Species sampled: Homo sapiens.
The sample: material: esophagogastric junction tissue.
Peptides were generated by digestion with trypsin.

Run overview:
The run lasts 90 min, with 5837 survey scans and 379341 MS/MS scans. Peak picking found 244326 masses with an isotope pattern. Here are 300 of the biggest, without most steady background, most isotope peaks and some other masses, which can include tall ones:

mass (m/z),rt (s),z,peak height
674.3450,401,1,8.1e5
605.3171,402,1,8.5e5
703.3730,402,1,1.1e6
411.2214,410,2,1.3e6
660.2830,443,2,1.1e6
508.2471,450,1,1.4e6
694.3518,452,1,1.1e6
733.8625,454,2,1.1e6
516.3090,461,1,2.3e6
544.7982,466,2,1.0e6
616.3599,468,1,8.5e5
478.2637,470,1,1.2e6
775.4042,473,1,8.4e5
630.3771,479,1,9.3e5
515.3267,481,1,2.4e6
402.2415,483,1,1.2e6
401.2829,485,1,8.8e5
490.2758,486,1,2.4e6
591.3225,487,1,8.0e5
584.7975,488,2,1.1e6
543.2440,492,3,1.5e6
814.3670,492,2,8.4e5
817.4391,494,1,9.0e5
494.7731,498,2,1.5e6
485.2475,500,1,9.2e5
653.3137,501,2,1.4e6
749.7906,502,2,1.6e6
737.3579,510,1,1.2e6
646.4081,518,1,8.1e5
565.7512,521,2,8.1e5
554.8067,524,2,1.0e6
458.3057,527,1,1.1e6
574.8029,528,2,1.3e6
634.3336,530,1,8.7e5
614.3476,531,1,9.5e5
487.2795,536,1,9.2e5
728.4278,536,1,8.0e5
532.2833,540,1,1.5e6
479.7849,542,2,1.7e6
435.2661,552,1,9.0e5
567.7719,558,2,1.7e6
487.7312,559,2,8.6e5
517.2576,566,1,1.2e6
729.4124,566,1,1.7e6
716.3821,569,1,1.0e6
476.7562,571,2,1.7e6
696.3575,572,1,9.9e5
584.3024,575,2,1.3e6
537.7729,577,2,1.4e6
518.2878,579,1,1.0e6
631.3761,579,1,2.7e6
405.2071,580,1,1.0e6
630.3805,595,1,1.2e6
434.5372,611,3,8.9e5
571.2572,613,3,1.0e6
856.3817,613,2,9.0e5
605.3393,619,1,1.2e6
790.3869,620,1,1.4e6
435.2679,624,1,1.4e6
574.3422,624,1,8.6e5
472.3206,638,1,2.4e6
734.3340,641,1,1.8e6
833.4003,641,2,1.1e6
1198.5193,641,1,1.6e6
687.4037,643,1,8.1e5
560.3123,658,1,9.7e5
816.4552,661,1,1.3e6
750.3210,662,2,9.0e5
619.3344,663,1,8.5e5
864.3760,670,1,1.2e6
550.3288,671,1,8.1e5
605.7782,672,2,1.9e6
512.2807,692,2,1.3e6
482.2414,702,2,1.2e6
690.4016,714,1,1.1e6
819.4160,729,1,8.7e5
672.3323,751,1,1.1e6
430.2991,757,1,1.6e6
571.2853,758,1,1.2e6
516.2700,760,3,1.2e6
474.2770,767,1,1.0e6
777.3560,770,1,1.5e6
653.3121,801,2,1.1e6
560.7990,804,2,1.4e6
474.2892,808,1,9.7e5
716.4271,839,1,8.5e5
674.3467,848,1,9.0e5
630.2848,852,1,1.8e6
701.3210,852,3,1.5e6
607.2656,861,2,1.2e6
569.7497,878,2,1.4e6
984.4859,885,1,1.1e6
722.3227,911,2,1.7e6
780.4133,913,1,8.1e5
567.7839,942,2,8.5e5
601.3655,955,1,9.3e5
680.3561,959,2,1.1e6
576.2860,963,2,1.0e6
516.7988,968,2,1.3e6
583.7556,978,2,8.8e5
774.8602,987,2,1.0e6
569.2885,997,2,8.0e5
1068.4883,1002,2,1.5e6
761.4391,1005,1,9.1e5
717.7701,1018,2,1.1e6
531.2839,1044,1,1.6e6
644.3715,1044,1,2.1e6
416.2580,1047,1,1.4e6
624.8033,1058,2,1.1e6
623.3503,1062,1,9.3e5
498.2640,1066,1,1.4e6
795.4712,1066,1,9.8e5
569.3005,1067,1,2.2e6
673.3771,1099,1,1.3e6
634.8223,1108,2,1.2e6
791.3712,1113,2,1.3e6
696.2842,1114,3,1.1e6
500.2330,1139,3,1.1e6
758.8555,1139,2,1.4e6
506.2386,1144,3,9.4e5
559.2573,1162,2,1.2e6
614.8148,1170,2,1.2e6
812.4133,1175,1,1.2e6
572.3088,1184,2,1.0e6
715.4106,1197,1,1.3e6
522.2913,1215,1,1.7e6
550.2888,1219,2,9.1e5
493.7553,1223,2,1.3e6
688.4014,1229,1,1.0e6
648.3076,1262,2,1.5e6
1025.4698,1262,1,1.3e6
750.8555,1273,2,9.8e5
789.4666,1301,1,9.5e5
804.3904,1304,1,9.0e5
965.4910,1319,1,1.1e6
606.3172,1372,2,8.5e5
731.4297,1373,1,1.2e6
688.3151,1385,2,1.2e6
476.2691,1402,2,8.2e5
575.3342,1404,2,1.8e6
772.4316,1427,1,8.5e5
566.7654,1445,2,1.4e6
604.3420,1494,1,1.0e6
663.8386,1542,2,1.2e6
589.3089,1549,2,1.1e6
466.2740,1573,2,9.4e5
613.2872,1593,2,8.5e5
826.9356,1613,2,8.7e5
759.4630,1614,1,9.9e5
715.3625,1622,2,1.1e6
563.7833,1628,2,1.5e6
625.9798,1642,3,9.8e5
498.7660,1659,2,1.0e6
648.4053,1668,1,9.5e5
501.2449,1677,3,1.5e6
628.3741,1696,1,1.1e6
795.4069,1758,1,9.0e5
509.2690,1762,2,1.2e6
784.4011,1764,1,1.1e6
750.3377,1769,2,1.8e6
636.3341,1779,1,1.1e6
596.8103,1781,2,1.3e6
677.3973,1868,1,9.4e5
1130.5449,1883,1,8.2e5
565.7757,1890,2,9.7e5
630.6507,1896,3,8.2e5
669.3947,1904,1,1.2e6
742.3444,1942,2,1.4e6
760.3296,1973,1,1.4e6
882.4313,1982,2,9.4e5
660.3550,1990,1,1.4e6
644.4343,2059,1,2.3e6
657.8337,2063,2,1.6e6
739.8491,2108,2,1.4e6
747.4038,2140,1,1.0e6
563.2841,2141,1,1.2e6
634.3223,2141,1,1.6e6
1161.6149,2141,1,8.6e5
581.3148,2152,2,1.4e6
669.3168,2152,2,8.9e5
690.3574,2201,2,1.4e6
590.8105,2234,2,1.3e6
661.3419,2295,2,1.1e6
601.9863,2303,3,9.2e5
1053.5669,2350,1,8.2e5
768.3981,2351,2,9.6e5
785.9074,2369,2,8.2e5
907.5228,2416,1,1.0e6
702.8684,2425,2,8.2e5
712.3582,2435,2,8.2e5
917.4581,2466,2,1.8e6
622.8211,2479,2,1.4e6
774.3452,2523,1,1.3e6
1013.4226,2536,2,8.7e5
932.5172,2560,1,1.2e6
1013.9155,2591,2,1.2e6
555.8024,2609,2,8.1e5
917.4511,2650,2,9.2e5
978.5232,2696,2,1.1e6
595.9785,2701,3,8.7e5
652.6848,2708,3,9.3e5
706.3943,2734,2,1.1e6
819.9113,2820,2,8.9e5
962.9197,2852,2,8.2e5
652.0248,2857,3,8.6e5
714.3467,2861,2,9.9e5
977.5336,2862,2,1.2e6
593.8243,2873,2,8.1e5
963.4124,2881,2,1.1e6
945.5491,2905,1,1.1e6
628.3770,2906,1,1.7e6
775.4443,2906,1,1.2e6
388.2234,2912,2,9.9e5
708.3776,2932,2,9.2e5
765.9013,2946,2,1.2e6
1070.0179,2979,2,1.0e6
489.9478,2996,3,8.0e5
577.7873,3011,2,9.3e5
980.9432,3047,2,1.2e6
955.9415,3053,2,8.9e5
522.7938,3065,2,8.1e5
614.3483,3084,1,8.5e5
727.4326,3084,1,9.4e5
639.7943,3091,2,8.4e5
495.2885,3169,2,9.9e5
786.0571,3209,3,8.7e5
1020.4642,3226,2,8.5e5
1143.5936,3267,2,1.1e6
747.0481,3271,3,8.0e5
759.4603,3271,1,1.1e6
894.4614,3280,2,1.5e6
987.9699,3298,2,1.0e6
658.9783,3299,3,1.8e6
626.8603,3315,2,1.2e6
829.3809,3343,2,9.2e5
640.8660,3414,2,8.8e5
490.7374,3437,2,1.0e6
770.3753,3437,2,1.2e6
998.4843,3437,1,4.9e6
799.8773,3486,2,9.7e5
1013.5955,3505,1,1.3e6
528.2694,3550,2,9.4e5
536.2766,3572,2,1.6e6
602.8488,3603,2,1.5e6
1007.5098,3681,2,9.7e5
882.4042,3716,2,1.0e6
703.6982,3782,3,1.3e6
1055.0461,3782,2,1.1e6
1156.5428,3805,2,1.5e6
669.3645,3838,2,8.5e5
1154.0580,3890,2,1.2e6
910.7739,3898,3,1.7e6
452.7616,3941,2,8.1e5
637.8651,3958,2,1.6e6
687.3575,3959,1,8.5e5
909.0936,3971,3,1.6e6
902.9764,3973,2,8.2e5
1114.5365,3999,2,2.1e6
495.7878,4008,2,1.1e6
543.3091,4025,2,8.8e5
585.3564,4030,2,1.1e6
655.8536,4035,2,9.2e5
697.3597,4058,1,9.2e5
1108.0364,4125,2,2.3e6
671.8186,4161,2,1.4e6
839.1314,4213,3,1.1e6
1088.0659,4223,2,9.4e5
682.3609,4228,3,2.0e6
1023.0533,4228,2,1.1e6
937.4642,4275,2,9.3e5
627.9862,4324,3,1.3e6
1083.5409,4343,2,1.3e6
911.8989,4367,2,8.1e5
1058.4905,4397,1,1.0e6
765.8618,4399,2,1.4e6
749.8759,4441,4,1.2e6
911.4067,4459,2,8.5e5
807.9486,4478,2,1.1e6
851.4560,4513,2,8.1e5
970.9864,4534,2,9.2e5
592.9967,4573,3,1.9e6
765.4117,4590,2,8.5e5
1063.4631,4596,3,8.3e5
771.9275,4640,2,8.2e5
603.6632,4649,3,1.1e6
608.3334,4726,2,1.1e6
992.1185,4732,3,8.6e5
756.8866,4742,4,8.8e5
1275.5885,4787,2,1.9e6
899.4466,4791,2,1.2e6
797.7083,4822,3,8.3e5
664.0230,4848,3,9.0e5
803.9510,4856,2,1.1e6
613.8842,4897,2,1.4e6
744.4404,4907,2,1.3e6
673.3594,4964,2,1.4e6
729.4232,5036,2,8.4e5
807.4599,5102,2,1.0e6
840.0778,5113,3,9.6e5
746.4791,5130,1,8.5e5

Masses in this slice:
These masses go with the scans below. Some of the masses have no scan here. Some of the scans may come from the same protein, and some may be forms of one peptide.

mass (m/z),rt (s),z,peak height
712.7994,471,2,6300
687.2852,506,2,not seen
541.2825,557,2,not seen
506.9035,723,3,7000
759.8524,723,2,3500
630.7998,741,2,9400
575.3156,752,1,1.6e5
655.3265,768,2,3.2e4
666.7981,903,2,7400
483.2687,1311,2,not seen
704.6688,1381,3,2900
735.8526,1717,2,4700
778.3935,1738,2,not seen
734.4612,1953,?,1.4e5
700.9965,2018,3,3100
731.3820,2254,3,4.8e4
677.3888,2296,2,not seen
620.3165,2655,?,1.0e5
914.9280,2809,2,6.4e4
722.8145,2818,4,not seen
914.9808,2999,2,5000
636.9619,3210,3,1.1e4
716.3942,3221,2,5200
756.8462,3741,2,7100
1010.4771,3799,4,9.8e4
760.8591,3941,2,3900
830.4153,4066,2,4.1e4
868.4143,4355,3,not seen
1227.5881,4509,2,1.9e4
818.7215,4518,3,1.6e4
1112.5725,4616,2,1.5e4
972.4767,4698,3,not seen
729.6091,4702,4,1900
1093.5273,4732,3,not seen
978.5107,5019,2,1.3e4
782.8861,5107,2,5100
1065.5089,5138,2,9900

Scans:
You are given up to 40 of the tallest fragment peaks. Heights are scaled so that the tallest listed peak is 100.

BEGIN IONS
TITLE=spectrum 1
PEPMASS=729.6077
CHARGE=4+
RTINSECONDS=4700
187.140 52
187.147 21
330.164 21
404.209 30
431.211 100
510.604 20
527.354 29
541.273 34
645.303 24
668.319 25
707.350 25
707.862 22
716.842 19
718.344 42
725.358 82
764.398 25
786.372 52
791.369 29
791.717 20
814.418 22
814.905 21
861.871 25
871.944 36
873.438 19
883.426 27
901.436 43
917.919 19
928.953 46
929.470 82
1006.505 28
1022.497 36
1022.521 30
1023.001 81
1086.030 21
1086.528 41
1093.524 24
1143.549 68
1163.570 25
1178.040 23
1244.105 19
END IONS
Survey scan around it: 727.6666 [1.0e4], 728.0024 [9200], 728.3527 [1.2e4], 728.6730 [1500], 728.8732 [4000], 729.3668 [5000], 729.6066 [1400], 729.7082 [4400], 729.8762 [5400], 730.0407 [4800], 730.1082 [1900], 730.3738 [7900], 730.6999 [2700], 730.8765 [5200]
Interpreted peaks:
404.209	y3 +QEK
541.273	y4 +H
1163.570	y10
707.350	y12(2+) +HL
814.418	y14(2+) +TL
928.953	y16(2+) +DN
1086.030	y18(2+) +QW
791.369	y20(3+) +SN
431.211	b4
873.438	b8
1006.505	b18(2+)
1178.040	y20-NH3(2+)
187.147	a2
725.358	precursor-NH3(4+)
330.164	internal LTD
1086.528	y18(2+) isotope
Call: TLTDISNQWDNTLHLASTYLSHQEK (90%)
Protein: Nesprin-2 (SYNE2, Q8WXH0)

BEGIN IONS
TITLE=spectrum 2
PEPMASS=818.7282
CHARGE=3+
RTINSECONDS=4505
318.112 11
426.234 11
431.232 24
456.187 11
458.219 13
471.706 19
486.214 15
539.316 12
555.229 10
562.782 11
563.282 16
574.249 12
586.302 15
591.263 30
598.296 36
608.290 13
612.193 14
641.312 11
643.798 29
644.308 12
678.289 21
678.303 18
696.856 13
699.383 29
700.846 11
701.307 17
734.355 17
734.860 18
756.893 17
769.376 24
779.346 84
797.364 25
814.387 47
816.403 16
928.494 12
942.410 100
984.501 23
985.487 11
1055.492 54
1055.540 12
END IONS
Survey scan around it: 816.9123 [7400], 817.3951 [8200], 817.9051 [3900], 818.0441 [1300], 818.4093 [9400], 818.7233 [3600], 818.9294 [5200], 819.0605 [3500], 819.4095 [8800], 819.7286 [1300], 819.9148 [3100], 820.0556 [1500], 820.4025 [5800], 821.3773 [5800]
Interpreted peaks:
431.232	y4
591.263	y5 +C(+57.02)
678.303	y6 +S
779.346	y7 +T
942.410	y8 +Y
471.706	y8(2+)
1055.492	y9 +L
486.214	b4
701.307	b7 +SGA
814.387	b8 +L
1055.540	b10 +LQ
574.249	y5-NH3
797.364	b8-NH3
458.219	a4
Call: LNEESGALLQC(+57.02)ALLYTSC(+57.02)AGQR (90%)
Protein: Protein transport protein Sec24C (SEC24C, P53992)

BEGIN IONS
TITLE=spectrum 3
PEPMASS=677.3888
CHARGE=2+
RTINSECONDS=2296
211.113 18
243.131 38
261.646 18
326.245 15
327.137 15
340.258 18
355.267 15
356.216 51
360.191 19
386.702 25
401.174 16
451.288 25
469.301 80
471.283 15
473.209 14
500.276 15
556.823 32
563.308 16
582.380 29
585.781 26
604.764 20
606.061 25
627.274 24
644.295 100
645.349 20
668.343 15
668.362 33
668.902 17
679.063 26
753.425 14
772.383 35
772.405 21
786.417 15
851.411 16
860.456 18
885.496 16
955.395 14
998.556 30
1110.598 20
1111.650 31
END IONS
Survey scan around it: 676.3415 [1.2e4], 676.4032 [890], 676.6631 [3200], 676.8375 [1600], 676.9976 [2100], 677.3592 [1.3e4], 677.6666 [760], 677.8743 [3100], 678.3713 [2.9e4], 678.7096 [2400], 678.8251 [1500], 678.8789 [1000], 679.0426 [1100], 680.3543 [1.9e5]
Interpreted peaks:
644.295	y6
772.405	y7 +K
386.702	y7(2+)
885.496	y8 +L
998.556	y9 +L
1111.650	y10 +I
243.131	b2 +EI
356.216	b3 +I
469.301	b4 +L
582.380	b5 +L
401.174	y4-NH3
627.274	y6-NH3
451.288	b4-H2O
340.258	internal IIL
355.267	internal LLK
Call: EIILLKPEGDAR (90%)
Protein: Nesprin-2 (SYNE2, Q8WXH0)

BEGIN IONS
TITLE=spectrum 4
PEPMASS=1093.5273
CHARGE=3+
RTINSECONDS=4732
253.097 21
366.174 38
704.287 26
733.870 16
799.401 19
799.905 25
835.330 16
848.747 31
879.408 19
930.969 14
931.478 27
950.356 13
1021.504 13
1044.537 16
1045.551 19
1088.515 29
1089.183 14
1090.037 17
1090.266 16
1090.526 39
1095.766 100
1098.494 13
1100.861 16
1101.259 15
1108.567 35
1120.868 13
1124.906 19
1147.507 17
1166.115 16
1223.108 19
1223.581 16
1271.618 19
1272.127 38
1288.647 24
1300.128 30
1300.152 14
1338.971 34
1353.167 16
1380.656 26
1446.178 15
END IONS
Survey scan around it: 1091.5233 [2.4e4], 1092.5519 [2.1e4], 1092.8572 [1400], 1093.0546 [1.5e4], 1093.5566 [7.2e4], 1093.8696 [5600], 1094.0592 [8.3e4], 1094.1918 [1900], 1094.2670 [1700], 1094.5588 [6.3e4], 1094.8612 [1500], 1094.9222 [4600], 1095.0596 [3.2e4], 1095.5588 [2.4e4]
Interpreted peaks:
930.969	y17(2+)
1044.537	y19(2+) +NI
1108.567	y20(2+) +Q
1021.504	y27(3+)
704.287	b6
835.330	b7 +M
950.356	b8 +D
931.478	y17(2+) isotope
Call: SEDMLQMDIQNISSQESFQHVLTTGLQAK (60%)
Protein: Nesprin-2 (SYNE2, Q8WXH0), if the peptide is right

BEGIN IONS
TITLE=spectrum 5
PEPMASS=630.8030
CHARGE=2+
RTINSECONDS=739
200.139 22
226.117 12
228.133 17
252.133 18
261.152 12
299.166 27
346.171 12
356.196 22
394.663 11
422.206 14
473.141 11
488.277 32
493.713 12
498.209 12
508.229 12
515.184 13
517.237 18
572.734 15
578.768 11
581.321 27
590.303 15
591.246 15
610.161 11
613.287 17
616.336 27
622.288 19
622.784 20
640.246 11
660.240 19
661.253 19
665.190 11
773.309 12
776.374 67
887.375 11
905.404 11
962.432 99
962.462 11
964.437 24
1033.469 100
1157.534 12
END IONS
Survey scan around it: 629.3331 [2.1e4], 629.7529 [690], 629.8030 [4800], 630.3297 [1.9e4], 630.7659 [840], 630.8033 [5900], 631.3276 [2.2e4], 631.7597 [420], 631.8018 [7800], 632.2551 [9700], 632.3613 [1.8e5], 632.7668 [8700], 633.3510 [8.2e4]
Interpreted peaks:
261.152	y2 +NK
488.277	y4 +NI
616.336	y5 +Q
776.374	y6 +C(+57.02)
905.404	y7 +E
962.432	y8 +G
1033.469	y9 +A
517.237	y9(2+)
228.133	b2 +NL
299.166	b3 +A
356.196	b4 +G
773.309	b7 +EC(+57.02)Q
887.375	b8 +N
508.229	y9-H2O(2+)
200.139	a2
622.288	precursor-NH3(2+)
622.784	precursor-NH3(2+) isotope
Call: NLAGEC(+57.02)QNINK (99%)
Protein: Nesprin-2 (SYNE2, Q8WXH0)

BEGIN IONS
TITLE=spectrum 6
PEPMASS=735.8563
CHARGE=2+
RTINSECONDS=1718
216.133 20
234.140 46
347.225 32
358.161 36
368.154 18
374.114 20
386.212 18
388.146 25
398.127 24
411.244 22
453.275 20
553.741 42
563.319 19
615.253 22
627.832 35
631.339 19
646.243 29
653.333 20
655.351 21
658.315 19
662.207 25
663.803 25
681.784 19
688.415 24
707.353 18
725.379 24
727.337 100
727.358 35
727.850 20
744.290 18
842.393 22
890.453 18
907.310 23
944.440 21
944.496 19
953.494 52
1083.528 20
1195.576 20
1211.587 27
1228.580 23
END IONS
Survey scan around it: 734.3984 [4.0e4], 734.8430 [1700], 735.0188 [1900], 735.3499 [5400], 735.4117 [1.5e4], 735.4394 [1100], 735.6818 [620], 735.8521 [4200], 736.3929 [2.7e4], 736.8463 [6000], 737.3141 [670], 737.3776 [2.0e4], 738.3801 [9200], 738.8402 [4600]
Interpreted peaks:
347.225	y3 +LSK
725.379	y6 +YTN
953.494	y8 +DI
1211.587	y10 +EE
216.133	y2-H2O
615.253	b5-H2O
553.741	b9-H2O(2+)
727.358	precursor-NH3(2+)
358.161	internal EDI
Call: KMEEDIYTNLSK (90%)
Protein: Nesprin-2 (SYNE2, Q8WXH0)

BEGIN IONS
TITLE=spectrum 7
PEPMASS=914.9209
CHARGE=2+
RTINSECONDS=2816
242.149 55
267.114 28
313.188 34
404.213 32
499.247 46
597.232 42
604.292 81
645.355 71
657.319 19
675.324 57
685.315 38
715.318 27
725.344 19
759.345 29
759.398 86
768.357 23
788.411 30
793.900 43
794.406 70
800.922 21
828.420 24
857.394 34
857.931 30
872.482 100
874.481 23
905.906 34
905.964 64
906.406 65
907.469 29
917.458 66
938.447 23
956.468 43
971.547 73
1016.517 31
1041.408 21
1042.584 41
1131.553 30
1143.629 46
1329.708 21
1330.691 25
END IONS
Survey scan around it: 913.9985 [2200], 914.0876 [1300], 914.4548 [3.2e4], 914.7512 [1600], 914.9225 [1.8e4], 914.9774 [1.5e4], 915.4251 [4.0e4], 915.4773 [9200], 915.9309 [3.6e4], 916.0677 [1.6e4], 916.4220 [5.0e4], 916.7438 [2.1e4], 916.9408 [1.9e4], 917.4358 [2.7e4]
Interpreted peaks:
604.292	y6
675.324	y7 +A
788.411	y8 +L
917.458	y9 +E
1016.517	y10 +V
1131.553	y11 +D
597.232	b5
1041.408	b9
657.319	y7-H2O
759.345	y15-NH3(2+)
267.114	a2
905.906	precursor-H2O(2+)
906.406	precursor-NH3(2+)
242.149	internal LAG
Call: YMSNTTDVELAGLDGDK (90%)
Protein: Protein transport protein Sec24C (SEC24C, P53992)

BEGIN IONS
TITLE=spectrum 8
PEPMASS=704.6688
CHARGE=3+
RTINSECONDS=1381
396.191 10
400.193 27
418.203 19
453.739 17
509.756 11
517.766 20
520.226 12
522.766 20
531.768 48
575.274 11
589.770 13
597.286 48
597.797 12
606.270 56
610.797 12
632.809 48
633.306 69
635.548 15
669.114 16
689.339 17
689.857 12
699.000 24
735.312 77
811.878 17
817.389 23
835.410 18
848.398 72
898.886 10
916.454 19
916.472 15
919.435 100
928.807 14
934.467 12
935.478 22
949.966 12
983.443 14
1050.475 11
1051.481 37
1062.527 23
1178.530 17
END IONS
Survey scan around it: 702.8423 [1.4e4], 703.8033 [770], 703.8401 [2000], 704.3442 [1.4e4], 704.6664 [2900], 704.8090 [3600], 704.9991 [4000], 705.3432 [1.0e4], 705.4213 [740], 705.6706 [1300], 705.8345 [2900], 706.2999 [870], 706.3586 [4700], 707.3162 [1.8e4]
Interpreted peaks:
606.270	y5
735.312	y6 +E
848.398	y7 +L
919.435	y8 +A
1050.475	y9 +M
1178.530	y10 +Q
589.770	y10(2+)
835.410	b8
418.203	b8(2+)
934.467	b9 +V
1062.527	b10 +Q
531.768	b10(2+)
597.286	b11(2+) +M
632.809	b12(2+) +A
689.339	b13(2+) +L
983.443	b18(2+)
817.389	b8-H2O
916.472	b9-H2O
522.766	b10-H2O(2+)
699.000	precursor-NH3(3+)
633.306	b12(2+) isotope
Call: TLSHHASTVQMALEDSEQK (90%)
Protein: Nesprin-2 (SYNE2, Q8WXH0)

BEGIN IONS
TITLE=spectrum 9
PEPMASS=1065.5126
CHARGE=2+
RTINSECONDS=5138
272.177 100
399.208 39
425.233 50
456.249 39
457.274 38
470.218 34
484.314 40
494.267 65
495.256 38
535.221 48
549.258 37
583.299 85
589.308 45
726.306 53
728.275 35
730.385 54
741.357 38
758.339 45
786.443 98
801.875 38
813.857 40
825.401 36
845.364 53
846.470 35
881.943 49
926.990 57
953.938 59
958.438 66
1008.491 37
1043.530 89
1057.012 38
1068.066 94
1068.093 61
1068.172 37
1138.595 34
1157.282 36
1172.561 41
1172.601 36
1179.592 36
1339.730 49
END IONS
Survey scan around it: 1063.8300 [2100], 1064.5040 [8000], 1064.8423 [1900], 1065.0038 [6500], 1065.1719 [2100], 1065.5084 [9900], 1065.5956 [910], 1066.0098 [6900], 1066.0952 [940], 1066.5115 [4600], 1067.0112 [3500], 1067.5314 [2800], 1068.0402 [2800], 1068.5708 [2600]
Interpreted peaks:
272.177	y2 +PR
1043.530	y8
1172.561	y9 +E
425.233	b4
758.339	b7 +SMD
958.438	b9 +VT
494.267	b5-H2O
1057.012	precursor-NH3(2+)
Call: (-17.03)-QLVTSMDVTETNVFFYPR (90%)
Protein: Protein transport protein Sec24C (SEC24C, P53992)

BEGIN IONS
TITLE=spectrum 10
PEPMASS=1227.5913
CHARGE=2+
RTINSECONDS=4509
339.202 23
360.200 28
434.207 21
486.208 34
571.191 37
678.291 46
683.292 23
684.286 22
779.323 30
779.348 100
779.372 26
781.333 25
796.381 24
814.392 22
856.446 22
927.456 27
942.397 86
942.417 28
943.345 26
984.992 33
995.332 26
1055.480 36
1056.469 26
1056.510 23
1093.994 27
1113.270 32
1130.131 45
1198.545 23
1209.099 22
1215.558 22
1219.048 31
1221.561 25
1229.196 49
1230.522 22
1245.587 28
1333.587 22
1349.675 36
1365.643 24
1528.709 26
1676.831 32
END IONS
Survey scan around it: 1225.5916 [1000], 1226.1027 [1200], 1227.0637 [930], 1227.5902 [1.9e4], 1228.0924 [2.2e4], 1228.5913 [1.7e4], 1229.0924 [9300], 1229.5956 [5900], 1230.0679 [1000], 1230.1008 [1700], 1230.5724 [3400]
The same neutral mass as scan 2, in a different charge state and at about the same time. Shared peaks include scan 2's b8, y6, y7, y8 and y9.
Interpreted peaks:
360.200	y3 +GQR
678.291	y6 +SC(+57.02)A
779.348	y7 +T
942.417	y8 +Y
1055.480	y9 +L
984.992	y18(2+)
814.392	b8
1215.558	b11 +LQC(+57.02)
683.292	b7-H2O
684.286	b7-NH3
796.381	b8-H2O
1198.545	b11-NH3
Call: LNEESGALLQC(+57.02)ALLYTSC(+57.02)AGQR (90%)
Protein: Protein transport protein Sec24C (SEC24C, P53992)

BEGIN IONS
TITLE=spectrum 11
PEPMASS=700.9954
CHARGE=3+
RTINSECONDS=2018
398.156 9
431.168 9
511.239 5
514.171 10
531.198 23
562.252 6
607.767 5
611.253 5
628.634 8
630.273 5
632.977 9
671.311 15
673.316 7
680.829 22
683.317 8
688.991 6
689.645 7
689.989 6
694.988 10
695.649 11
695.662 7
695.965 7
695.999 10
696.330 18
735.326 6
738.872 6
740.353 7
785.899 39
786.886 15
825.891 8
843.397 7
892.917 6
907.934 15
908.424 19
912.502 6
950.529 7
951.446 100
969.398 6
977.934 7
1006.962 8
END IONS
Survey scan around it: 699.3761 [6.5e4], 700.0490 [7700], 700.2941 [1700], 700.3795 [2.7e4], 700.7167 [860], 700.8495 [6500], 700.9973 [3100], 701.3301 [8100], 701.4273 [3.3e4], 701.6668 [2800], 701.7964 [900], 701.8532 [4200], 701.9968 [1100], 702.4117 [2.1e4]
Interpreted peaks:
511.239	y8(2+)
680.829	y11(2+) +PEL
785.899	y13(2+) +PL
843.397	y14(2+) +D
907.934	y15(2+) +E
951.446	y16(2+) +S
531.198	b5
977.934	b17(2+)
1006.962	y17-NH3(2+)
514.171	b5-NH3
694.988	precursor-H2O(3+)
Call: AQSEDPLPELHEDLHNEK (90%)
Protein: Nesprin-2 (SYNE2, Q8WXH0)

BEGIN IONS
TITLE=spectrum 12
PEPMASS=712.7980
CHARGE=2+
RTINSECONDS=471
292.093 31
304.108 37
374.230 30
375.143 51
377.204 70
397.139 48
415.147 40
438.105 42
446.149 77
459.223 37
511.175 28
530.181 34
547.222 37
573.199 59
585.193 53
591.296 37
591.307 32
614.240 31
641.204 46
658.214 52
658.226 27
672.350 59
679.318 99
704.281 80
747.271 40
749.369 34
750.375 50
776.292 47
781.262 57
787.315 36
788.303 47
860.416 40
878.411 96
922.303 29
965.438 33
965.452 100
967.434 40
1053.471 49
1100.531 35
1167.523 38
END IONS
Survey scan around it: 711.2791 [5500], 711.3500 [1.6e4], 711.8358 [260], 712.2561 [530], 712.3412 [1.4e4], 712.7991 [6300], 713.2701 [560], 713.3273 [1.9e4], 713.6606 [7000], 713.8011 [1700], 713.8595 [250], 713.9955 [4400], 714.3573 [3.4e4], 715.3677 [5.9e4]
Interpreted peaks:
377.204	y3 +ETK
591.296	y5 +DV
749.369	y7 +AS
878.411	y8 +E
965.438	y9 +S
747.271	b7
530.181	b5-NH3
658.226	b6-H2O
704.281	precursor-NH3(2+)
Call: EENSSEASDVETK (99%)
Protein: Nesprin-2 (SYNE2, Q8WXH0)

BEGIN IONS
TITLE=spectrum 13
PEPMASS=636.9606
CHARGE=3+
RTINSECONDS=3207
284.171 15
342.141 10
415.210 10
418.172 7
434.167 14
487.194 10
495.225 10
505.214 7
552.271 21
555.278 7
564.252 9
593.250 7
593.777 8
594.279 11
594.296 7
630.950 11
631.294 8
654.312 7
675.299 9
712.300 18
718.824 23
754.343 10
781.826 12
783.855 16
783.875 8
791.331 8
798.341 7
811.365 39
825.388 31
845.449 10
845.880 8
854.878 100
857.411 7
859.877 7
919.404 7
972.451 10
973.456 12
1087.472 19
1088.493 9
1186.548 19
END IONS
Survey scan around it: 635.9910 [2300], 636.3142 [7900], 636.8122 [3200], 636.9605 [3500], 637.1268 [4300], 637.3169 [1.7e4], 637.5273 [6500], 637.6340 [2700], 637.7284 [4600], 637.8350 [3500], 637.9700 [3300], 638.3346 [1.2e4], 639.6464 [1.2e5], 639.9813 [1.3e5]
Interpreted peaks:
284.171	y2 +HK
415.210	y3 +M
552.271	y4 +H
712.300	y5 +C(+57.02)
825.388	y6 +L
972.451	y7 +F
1087.472	y8 +D
1186.548	y9 +V
593.777	y9(2+)
718.824	y11(2+) +SY
754.343	y12(2+) +A
811.365	y14(2+) +GG
854.878	y15(2+) +S
845.880	y15-H2O(2+)
919.404	b10-H2O
630.950	precursor-H2O(3+)
631.294	precursor-NH3(3+)
594.279	y9(2+) isotope
Call: SLSGGASYVDFLC(+57.02)HMHK (99%)
Protein: Protein transport protein Sec24C (SEC24C, P53992)

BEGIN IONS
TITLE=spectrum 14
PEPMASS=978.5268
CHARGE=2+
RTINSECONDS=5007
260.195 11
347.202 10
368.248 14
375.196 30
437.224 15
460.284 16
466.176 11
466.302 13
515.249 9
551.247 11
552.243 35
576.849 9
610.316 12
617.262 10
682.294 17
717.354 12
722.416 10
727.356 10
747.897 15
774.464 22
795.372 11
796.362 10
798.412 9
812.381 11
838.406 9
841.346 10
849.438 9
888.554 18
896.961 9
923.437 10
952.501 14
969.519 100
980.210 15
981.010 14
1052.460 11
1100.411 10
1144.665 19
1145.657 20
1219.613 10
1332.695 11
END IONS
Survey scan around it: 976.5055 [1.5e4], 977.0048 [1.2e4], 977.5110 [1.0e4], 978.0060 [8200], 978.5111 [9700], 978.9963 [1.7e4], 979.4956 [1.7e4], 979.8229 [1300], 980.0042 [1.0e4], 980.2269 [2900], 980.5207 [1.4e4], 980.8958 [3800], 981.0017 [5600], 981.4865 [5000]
Interpreted peaks:
260.195	y2 +IK
774.464	y7
1144.665	y10 +QEI
812.381	b7
551.247	b5-NH3
682.294	b6-NH3
795.372	b7-NH3
923.437	b8-NH3
1052.460	b9-NH3
969.519	precursor-H2O(2+)
Call: QPQVDMLQEISNSLLIK (60%)
Protein: Nesprin-2 (SYNE2, Q8WXH0), if the peptide is right

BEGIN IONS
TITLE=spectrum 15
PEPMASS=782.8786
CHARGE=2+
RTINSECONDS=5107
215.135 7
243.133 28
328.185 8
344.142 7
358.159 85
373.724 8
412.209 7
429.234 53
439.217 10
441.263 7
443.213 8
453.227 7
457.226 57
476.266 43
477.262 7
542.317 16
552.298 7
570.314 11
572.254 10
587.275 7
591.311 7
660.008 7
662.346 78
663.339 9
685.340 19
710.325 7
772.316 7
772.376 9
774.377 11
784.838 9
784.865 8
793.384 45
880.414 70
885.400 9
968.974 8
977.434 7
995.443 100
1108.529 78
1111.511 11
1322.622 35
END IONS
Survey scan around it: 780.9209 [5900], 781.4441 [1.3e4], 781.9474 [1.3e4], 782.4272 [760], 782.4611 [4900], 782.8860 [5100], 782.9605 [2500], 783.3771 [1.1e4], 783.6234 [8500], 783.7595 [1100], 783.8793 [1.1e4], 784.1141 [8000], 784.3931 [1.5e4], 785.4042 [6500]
Interpreted peaks:
476.266	y4
662.346	y5 +W
793.384	y6 +M
880.414	y7 +S
995.443	y8 +D
1108.529	y9 +L
1322.622	y11 +DV
243.133	b2 +LE
358.159	b3 +D
457.226	b4 +V
570.314	b5 +L
685.340	b6 +D
772.376	b7 +S
977.434	y8-H2O
439.217	b4-H2O
552.298	b5-H2O
885.400	b8-H2O
429.234	a4
542.317	a5
328.185	internal DVL
344.142	internal EDV
443.213	internal DVLD
Call: LEDVLDSMWGMLR (99%)
Protein: Nesprin-2 (SYNE2, Q8WXH0)

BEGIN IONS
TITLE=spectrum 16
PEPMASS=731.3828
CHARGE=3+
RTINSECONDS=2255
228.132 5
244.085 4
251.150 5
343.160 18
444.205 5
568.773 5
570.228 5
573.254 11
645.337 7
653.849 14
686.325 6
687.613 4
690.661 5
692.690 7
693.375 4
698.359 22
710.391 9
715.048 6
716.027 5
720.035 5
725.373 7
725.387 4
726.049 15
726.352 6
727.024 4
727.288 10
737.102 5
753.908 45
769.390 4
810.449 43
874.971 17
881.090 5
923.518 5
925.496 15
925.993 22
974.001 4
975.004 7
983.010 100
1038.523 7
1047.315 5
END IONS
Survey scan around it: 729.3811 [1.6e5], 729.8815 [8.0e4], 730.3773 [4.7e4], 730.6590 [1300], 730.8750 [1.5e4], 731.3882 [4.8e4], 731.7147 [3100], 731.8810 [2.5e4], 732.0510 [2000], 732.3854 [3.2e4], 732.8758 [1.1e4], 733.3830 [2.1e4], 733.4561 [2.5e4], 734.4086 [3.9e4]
Interpreted peaks:
653.849	y10(2+)
710.391	y11(2+) +L
753.908	y12(2+) +S
810.449	y13(2+) +I
874.971	y14(2+) +E
925.496	y15(2+) +T
983.010	y16(2+) +D
698.359	y17(3+) +Q
228.132	b2 +VQ
343.160	b3 +D
444.205	b4 +T
573.254	b5 +E
686.325	b6 +I
645.337	y10-NH3(2+)
974.001	y16-H2O(2+)
1038.523	y17-NH3(2+)
725.387	precursor-H2O(3+)
251.150	internal HL
925.993	y15(2+) isotope
Call: VQDTEISLQQQQQHLQLR (90%)
Protein: Nesprin-2 (SYNE2, Q8WXH0)

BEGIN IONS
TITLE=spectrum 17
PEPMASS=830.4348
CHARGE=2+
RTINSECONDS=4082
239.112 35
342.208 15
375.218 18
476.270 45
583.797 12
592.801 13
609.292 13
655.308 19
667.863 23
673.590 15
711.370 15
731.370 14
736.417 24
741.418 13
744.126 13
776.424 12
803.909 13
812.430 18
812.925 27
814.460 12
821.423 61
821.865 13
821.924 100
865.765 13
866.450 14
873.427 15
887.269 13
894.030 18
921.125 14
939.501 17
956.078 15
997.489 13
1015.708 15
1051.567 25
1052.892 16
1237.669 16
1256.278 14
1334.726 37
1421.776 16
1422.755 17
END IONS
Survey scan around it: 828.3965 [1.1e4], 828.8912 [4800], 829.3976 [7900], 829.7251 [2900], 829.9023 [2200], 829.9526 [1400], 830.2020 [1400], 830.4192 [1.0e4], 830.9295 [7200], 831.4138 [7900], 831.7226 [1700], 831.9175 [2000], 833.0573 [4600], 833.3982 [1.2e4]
Interpreted peaks:
375.218	y3 +DIK
476.270	y4 +T
736.417	y6 +LF
1051.567	y9 +ISD
1237.669	y11 +SV
1334.726	y12 +P
667.863	y12(2+)
1421.776	y13 +S
711.370	y13(2+)
239.112	b2 +HT
609.292	b6
592.801	b11(2+)
583.797	b11-H2O(2+)
821.423	precursor-H2O(2+)
821.924	precursor-NH3(2+)
Call: HTSPSVISDLFTDIK (99%)
Protein: Nesprin-2 (SYNE2, Q8WXH0)

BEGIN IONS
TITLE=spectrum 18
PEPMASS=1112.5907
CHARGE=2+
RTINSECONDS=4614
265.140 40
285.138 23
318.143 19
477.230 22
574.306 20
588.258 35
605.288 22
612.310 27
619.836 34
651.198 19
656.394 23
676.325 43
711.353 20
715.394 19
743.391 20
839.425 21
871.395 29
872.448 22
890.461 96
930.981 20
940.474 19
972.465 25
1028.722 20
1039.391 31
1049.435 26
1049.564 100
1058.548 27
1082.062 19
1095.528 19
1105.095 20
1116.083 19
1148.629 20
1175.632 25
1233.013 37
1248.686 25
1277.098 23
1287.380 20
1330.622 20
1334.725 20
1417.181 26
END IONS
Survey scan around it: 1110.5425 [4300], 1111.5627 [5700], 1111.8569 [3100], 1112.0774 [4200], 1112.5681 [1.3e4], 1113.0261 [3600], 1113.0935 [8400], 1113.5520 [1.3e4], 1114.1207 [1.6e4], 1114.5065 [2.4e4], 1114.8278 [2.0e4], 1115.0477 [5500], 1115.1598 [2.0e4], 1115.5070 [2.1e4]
Interpreted peaks:
711.353	y7
1049.564	y10 +PQL
1148.629	y11 +V
1334.725	y13 +SV
605.288	b5
676.325	b6 +A
890.461	b8 +TL
1175.632	b11 +SVV
715.394	y14-H2O(2+)
588.258	b5-NH3
872.448	b8-H2O
1058.548	b10-H2O
477.230	internal YVDV
Call: QYVDVATLSVVPQLTGGSVYK (90%)
Protein: Protein transport protein Sec24C (SEC24C, P53992)

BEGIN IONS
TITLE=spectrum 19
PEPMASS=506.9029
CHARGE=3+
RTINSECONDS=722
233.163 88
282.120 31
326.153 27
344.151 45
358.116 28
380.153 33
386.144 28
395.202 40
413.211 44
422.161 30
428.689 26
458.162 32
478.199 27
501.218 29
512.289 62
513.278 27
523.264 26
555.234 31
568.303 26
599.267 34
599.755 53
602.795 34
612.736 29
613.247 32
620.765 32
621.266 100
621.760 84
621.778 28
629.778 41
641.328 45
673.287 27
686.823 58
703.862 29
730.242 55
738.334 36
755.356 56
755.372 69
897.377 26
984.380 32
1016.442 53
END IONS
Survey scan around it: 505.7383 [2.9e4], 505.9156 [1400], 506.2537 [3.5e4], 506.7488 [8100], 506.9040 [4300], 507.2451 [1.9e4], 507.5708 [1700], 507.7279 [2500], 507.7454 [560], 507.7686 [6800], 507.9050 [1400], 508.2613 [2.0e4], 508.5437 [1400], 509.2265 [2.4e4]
Interpreted peaks:
413.211	y3 +EHK
512.289	y4 +V
641.328	y5 +E
755.372	y6 +N
1016.442	y8 +TC(+57.02)
629.778	y10(2+) +QN
395.202	y3-H2O
738.334	y6-NH3
897.377	y7-H2O
620.765	y10-H2O(2+)
621.266	y10-NH3(2+)
233.163	a2
Call: FIQNTC(+57.02)NEVEHK (99%)
Protein: Nesprin-2 (SYNE2, Q8WXH0)

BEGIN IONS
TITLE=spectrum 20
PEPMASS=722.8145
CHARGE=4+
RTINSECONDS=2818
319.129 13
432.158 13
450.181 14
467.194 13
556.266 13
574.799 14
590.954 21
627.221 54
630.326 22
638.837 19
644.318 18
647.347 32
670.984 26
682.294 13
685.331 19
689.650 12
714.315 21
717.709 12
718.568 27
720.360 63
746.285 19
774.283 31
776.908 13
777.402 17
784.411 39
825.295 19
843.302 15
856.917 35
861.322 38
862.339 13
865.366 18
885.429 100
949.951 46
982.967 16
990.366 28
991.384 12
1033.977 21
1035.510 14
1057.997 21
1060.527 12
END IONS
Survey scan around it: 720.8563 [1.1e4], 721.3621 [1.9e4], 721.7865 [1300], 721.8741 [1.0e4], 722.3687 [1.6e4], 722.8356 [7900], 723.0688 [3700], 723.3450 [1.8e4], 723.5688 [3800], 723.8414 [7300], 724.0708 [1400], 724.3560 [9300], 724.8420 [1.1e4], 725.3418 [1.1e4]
Interpreted peaks:
647.347	y5
784.411	y6 +H
1035.510	y8 +NH
574.799	y9(2+) +L
638.837	y10(2+) +Q
720.360	y11(2+) +Y
776.908	y12(2+) +L
856.917	y13(2+) +C(+57.02)
885.429	y14(2+) +G
949.951	y15(2+) +E
1057.997	y17(2+) +SE
467.194	b4
627.221	b5 +C(+57.02)
774.283	b6 +F
861.322	b7 +S
990.366	b8 +E
630.326	y5-NH3
843.302	b7-H2O
862.339	b14-NH3(2+)
746.285	a6
718.568	precursor-NH3(4+)
777.402	y12(2+) isotope
Call: EHEAC(+57.02)FSEEGC(+57.02)LYQLNHHMEVLR (99%)
Protein: Nesprin-2 (SYNE2, Q8WXH0)

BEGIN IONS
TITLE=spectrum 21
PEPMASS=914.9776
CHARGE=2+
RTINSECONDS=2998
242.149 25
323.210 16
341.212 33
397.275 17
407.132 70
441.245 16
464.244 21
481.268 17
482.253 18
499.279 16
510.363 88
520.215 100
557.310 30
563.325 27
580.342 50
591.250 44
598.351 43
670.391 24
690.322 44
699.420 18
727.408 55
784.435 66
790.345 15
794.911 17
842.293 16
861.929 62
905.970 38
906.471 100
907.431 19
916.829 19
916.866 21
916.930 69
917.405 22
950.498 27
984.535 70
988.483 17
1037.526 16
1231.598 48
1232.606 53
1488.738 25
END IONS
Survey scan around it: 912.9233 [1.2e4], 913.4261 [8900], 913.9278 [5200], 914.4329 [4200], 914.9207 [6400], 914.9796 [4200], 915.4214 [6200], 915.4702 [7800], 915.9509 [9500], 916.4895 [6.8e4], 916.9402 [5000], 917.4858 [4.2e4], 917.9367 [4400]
Interpreted peaks:
984.535	y9
1231.598	y11 +SC(+57.02)
1488.738	y14 +ASV
242.149	b2 +QL
341.212	b3 +V
499.279	b5 +AS
598.351	b6 +V
323.210	b3-H2O
481.268	b5-H2O
482.253	b5-NH3
580.342	b6-H2O
905.970	precursor-H2O(2+)
906.471	precursor-NH3(2+)
1232.606	y11 isotope
Call: QLVASVSC(+57.02)PELEGQIAK (90%)
Protein: Nesprin-2 (SYNE2, Q8WXH0)

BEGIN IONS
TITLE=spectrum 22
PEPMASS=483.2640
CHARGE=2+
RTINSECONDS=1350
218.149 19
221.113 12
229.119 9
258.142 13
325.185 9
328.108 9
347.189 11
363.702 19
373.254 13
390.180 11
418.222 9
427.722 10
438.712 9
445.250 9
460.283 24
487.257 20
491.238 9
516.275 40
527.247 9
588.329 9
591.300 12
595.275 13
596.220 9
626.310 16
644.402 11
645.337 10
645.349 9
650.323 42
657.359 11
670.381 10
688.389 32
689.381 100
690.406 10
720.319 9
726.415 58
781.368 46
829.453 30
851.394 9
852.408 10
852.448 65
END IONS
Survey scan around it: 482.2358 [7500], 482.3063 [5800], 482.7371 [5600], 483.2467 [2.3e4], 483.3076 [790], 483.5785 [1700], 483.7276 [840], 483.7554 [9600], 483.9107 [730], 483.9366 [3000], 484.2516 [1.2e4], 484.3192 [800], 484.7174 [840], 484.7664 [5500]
Interpreted peaks:
218.149	y2 +AK
347.189	y3 +E
460.283	y4 +L
588.329	y5 +Q
689.381	y6 +T
852.448	y7 +Y
Call: LYTQLEAK (99%)
Protein: Nesprin-2 (SYNE2, Q8WXH0)

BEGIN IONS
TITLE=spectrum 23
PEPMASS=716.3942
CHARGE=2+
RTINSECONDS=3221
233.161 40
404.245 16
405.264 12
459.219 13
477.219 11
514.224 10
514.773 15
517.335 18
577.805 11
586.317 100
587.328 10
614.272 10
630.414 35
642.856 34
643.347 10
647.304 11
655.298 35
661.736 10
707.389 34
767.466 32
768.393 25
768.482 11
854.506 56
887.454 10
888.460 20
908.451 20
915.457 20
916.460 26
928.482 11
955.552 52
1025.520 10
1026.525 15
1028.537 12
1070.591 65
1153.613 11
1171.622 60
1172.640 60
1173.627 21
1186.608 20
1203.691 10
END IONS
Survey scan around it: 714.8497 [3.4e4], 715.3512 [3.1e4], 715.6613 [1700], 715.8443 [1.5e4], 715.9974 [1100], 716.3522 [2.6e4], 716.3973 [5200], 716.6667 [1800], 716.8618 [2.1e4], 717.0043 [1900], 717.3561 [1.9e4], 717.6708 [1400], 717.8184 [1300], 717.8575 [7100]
Interpreted peaks:
404.245	y4
517.335	y5 +L
630.414	y6 +L
767.466	y7 +H
854.506	y8 +S
955.552	y9 +T
1070.591	y10 +D
1171.622	y11 +T
586.317	y11(2+)
642.856	y12(2+) +L
915.457	b8
1028.537	b9 +L
514.773	b9(2+)
1186.608	b11 +SA
643.347	b12(2+) +V
1153.613	y11-H2O
577.805	y11-NH3(2+)
459.219	b4-H2O
647.304	b6-H2O
233.161	a2
887.454	a8
707.389	precursor-H2O(2+)
Call: FLTDTSHLLSAVK (99%)
Protein: Nesprin-2 (SYNE2, Q8WXH0)

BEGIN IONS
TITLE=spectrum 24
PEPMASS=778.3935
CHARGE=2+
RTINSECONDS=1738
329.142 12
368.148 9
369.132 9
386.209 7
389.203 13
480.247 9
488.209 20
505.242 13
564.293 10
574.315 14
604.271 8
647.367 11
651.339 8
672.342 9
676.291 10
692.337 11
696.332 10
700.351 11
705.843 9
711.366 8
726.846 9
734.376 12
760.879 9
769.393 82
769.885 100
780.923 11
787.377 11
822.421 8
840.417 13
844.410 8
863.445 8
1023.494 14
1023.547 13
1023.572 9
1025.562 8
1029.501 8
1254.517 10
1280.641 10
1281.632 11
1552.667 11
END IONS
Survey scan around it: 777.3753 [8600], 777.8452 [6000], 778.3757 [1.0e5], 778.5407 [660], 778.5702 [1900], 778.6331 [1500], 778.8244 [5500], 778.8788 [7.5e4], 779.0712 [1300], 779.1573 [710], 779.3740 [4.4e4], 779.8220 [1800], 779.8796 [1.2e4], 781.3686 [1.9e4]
Interpreted peaks:
574.315	y5
711.366	y6 +H
1023.547	y9 +ALQ
329.142	b3 +QEA
604.271	b6 +GFA
1280.641	b12
386.209	y3-H2O
822.421	y7-NH3
1281.632	y12-NH3
705.843	y13-NH3(2+)
368.148	b4-H2O
369.132	b4-NH3
696.332	b13-H2O(2+)
769.393	precursor-H2O(2+)
769.885	precursor-NH3(2+)
Call: QEAGFALQHGLQEK (90%)
Protein: Nesprin-2 (SYNE2, Q8WXH0)

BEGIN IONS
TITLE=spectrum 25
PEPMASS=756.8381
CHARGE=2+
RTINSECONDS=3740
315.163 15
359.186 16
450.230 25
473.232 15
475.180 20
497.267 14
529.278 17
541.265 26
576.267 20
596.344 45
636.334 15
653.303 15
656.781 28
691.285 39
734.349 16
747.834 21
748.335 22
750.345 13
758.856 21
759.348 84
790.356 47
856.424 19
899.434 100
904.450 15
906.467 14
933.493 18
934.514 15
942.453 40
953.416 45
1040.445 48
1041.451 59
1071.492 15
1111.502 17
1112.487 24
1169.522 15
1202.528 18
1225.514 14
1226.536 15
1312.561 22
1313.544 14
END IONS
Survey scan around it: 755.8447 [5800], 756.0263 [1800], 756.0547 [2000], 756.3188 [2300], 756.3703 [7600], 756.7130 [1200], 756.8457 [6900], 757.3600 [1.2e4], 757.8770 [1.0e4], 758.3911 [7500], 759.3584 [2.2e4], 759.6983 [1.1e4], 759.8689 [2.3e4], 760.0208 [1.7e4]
Compared with scan 13, this peptide measures about 396.20 Da lighter. Shifted by that mass, divided by the ion's charge: that scan's y8 to 691.285 (y5 here), y9 to 790.356 (y6 here), y15(2+) to 656.781 (y12(2+) here).
Interpreted peaks:
576.267	y4
691.285	y5 +D
790.356	y6 +V
953.416	y7 +Y
1040.445	y8 +S
1111.502	y9 +A
1225.514	y11 +GG
1312.561	y12 +S
656.781	y12(2+)
473.232	b6
747.834	precursor-H2O(2+)
748.335	precursor-NH3(2+)
315.163	internal LSGG
1041.451	y8 isotope
Call: SLSGGASYVDFLC(+57.02)H (99%)
Protein: Protein transport protein Sec24C (SEC24C, P53992)

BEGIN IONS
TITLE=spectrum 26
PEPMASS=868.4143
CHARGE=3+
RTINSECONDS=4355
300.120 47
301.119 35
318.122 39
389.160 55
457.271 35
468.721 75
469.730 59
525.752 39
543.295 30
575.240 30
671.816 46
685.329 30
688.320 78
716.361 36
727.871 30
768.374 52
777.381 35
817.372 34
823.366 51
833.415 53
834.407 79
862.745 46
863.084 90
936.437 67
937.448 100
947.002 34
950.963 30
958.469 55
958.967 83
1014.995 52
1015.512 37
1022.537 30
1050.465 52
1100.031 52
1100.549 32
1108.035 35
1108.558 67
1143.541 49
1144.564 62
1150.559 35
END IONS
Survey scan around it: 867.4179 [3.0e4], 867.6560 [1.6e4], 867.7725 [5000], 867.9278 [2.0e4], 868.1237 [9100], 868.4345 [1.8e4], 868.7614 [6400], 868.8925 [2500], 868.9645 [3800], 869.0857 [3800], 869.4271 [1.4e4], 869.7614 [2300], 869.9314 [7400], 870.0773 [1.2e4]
Interpreted peaks:
936.437	y8
468.721	y8(2+)
1050.465	y9 +N
525.752	y9(2+)
958.469	y17(2+)
1014.995	y18(2+) +I
1108.035	y19(2+) +W
1143.541	y20(2+) +A
318.122	b3 +STE
389.160	b4 +A
575.240	b5 +W
688.320	b6 +I
817.372	b7 +E
685.329	b12(2+)
777.381	b14(2+) +LA
834.407	b15(2+) +N
300.120	b3-H2O
768.374	b14-H2O(2+)
862.745	precursor-NH3(3+)
863.084	precursor-NH3(3+) isotope
958.967	y17(2+) isotope
Call: STEAWIENTSHLLANPADYDSLR (90%)
Protein: Nesprin-2 (SYNE2, Q8WXH0)

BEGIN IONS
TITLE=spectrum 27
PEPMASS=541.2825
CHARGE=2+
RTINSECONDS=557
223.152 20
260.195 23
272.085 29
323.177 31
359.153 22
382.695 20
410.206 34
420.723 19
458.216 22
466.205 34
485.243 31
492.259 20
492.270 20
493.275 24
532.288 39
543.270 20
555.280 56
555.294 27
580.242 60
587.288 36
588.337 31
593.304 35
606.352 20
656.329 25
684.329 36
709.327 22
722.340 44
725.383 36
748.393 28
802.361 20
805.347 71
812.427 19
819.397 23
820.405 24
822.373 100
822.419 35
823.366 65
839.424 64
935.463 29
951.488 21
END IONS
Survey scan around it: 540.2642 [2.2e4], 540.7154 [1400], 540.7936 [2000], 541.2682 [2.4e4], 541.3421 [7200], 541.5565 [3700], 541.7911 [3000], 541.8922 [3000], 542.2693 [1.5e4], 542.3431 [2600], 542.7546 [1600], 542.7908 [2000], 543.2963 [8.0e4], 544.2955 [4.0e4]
Interpreted peaks:
260.195	y2 +IK
588.337	y5 +VND
725.383	y6 +H
839.424	y7 +N
593.304	b5
822.373	b7 +ND
935.463	b8 +I
822.419	y7-NH3
805.347	b7-NH3
532.288	precursor-H2O(2+)
466.205	internal HVND
Call: LENHVNDIK (99%)
Protein: Nesprin-2 (SYNE2, Q8WXH0)

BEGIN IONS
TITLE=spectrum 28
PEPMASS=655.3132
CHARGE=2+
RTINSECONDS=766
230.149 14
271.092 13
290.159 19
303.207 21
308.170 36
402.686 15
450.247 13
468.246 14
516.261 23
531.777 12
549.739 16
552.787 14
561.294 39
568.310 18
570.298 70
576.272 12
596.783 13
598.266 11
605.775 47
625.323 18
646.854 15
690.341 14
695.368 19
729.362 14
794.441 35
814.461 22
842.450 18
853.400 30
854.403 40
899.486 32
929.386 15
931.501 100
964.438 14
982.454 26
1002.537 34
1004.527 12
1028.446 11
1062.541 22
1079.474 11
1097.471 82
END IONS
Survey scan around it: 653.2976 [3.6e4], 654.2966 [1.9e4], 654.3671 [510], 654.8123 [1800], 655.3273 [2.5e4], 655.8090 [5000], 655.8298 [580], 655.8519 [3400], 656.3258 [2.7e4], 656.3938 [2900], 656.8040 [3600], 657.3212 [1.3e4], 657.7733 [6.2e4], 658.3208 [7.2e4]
Interpreted peaks:
561.294	y4
690.341	y5 +E
853.400	y6 +Y
982.454	y7 +E
1097.471	y8 +D
605.775	y9(2+) +L
964.438	y7-H2O
1079.474	y8-H2O
596.783	y9-H2O(2+)
Call: VLDEYEEEKR (99%)
Protein: Nesprin-2 (SYNE2, Q8WXH0)
Probably mixed in: AVHAHVNLGYTK (2+, m/z 655.35): b3 308.170, y4 468.246, b5 516.261, y6 695.368, y7 794.441, b9 899.486, y8 931.501, y9 1002.537, b10 1062.541

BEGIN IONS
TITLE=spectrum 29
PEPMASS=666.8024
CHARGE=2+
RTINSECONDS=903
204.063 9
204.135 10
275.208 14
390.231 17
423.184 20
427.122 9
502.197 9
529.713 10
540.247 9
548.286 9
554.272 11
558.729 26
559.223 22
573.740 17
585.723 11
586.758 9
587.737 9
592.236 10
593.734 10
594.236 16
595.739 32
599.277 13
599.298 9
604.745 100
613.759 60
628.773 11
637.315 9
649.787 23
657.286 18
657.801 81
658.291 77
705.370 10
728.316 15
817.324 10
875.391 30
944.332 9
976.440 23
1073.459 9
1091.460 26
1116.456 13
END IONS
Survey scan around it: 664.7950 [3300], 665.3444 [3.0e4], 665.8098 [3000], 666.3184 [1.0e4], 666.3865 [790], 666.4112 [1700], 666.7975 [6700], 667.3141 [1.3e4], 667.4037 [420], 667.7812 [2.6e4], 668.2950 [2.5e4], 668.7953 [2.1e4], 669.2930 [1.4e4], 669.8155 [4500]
Interpreted peaks:
204.135	y2 +GK
599.277	y5 +EEH
728.316	y6 +E
875.391	y7 +F
976.440	y8 +T
1091.460	y9 +D
1073.459	y9-H2O
657.801	precursor-H2O(2+)
658.291	precursor-NH3(2+)
Call: QLDTFEEEHGK (99%)
Protein: Nesprin-2 (SYNE2, Q8WXH0)

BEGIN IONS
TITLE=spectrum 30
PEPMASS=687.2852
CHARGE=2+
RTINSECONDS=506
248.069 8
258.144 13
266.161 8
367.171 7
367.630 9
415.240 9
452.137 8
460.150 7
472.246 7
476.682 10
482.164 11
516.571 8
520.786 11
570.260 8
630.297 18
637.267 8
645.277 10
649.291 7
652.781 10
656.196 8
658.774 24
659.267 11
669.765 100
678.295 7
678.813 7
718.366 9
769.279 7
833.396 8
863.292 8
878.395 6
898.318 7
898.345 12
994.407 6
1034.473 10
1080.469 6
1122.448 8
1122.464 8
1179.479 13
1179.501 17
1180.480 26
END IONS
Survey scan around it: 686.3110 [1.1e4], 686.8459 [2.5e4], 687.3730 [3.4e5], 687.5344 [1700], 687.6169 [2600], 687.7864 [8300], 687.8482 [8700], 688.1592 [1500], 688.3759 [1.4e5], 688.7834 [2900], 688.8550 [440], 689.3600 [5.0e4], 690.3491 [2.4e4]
Interpreted peaks:
718.366	y6
878.395	y7 +C(+57.02)
1122.464	y9 +ED
1179.479	y10 +G
658.774	y11(2+) +H
769.279	b7
898.345	b8 +E
258.144	y2-H2O
Call: GHGEDC(+57.02)IEAEEK (99%)
Protein: Nesprin-2 (SYNE2, Q8WXH0)

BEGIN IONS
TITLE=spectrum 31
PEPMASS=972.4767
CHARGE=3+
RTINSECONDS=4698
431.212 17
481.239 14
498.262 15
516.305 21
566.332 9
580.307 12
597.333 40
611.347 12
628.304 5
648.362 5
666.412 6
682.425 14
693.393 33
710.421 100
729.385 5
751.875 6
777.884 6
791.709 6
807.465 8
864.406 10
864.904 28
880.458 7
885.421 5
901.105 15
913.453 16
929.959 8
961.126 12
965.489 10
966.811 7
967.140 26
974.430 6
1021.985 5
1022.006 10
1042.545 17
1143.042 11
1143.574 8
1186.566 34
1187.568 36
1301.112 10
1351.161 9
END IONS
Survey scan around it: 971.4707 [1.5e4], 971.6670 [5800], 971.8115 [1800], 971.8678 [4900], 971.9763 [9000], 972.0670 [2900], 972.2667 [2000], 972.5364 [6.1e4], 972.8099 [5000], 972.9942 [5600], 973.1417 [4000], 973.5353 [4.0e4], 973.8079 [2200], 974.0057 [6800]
Interpreted peaks:
628.304	y5
1022.006	y17(2+)
1143.042	y19(2+) +NQ
1186.566	y20(2+) +S
1351.161	y23(2+) +TDI
901.105	y23(3+)
431.212	b4
966.811	precursor-NH3(3+)
Call: TLTDISNQWDNTLHLASTYLSHQEK (90%)
Protein: Nesprin-2 (SYNE2, Q8WXH0)

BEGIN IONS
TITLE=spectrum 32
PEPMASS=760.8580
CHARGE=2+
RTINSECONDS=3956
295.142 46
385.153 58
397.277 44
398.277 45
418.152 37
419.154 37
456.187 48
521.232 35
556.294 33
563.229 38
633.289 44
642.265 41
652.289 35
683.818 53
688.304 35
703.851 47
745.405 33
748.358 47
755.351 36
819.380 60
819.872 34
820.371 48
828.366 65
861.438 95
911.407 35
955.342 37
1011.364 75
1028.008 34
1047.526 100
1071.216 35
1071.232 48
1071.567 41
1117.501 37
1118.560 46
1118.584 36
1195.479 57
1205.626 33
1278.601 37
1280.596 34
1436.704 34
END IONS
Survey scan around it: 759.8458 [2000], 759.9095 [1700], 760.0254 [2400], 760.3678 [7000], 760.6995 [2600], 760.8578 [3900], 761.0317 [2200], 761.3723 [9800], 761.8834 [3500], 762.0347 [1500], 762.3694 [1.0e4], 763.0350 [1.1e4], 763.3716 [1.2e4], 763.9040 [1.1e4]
Interpreted peaks:
521.232	y4
748.358	y6 +VQ
861.438	y7 +L
1047.526	y8 +W
1118.560	y9 +A
1278.601	y10 +C(+57.02)
385.153	b3-H2O
456.187	b4-H2O
642.265	b5-H2O
755.351	b6-H2O
418.152	internal C(+57.02)AW
Call: ELC(+57.02)AWLVQMENK (99%)
Protein: Nesprin-2 (SYNE2, Q8WXH0)

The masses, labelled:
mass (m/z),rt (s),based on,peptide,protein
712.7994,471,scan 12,EENSSEASDVETK,SYNE2
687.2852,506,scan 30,GHGEDC(+57.02)IEAEEK,SYNE2
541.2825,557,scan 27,LENHVNDIK,SYNE2
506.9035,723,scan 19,FIQNTC(+57.02)NEVEHK,SYNE2
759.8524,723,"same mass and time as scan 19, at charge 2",FIQNTC(+57.02)NEVEHK,SYNE2
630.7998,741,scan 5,NLAGEC(+57.02)QNINK,SYNE2
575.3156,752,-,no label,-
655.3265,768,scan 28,VLDEYEEEKR,SYNE2
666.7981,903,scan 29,QLDTFEEEHGK,SYNE2
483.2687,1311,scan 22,LYTQLEAK,SYNE2
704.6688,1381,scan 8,TLSHHASTVQMALEDSEQK,SYNE2
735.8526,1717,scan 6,KMEEDIYTNLSK,SYNE2
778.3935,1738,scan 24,QEAGFALQHGLQEK,SYNE2
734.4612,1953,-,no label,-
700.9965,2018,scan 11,AQSEDPLPELHEDLHNEK,SYNE2
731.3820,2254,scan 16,VQDTEISLQQQQQHLQLR,SYNE2
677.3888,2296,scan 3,EIILLKPEGDAR,SYNE2
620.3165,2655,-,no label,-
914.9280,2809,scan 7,YMSNTTDVELAGLDGDK,SEC24C
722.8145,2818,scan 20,EHEAC(+57.02)FSEEGC(+57.02)LYQLNHHMEVLR,SYNE2
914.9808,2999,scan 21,QLVASVSC(+57.02)PELEGQIAK,SYNE2
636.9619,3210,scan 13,SLSGGASYVDFLC(+57.02)HMHK,SEC24C
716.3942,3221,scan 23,FLTDTSHLLSAVK,SYNE2
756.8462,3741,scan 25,SLSGGASYVDFLC(+57.02)H,SEC24C
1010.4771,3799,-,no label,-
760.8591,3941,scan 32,ELC(+57.02)AWLVQMENK,SYNE2
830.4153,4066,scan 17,HTSPSVISDLFTDIK,SYNE2
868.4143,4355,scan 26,STEAWIENTSHLLANPADYDSLR,SYNE2
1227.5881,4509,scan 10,LNEESGALLQC(+57.02)ALLYTSC(+57.02)AGQR,SEC24C
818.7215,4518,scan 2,LNEESGALLQC(+57.02)ALLYTSC(+57.02)AGQR,SEC24C
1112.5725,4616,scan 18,QYVDVATLSVVPQLTGGSVYK,SEC24C
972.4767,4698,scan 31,TLTDISNQWDNTLHLASTYLSHQEK,SYNE2
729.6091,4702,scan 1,TLTDISNQWDNTLHLASTYLSHQEK,SYNE2
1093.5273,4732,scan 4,SEDMLQMDIQNISSQESFQHVLTTGLQAK (uncertain),"SYNE2, if the peptide is right"
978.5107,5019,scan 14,QPQVDMLQEISNSLLIK (uncertain),"SYNE2, if the peptide is right"
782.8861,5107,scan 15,LEDVLDSMWGMLR,SYNE2
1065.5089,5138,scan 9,(-17.03)-QLVTSMDVTETNVFFYPR,SEC24C

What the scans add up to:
- Scans 1, 3, 5, 6, 8, 11, 12, 15, 16, 17, 19, 20, 21, 22, 23, 24, 26, 27, 28, 29, 30, 31 and 32: 22 peptides of Nesprin-2 (SYNE2, Q8WXH0). These scans cover residues 48-62, 548-558, 978-1000, 1180-1188, 1476-1485, 2085-2096, 2115-2139, 2165-2178, 2461-2468, 2635-2652, 2930-2941, 3037-3047, 3217-3229, 3366-3377, 3796-3837, 4712-4724, 4904-4920, 5715-5727, 5831-5848, 5928-5939 and 6734-6745 of its 6885 residues. Scans 4 and 14 may belong here too.
- Scans 2, 7, 9, 10, 13, 18 and 25: 6 peptides of Protein transport protein Sec24C (SEC24C, P53992). These scans cover residues 702-722, 771-787, 799-820, 933-950 and 1071-1087 of its 1094 residues.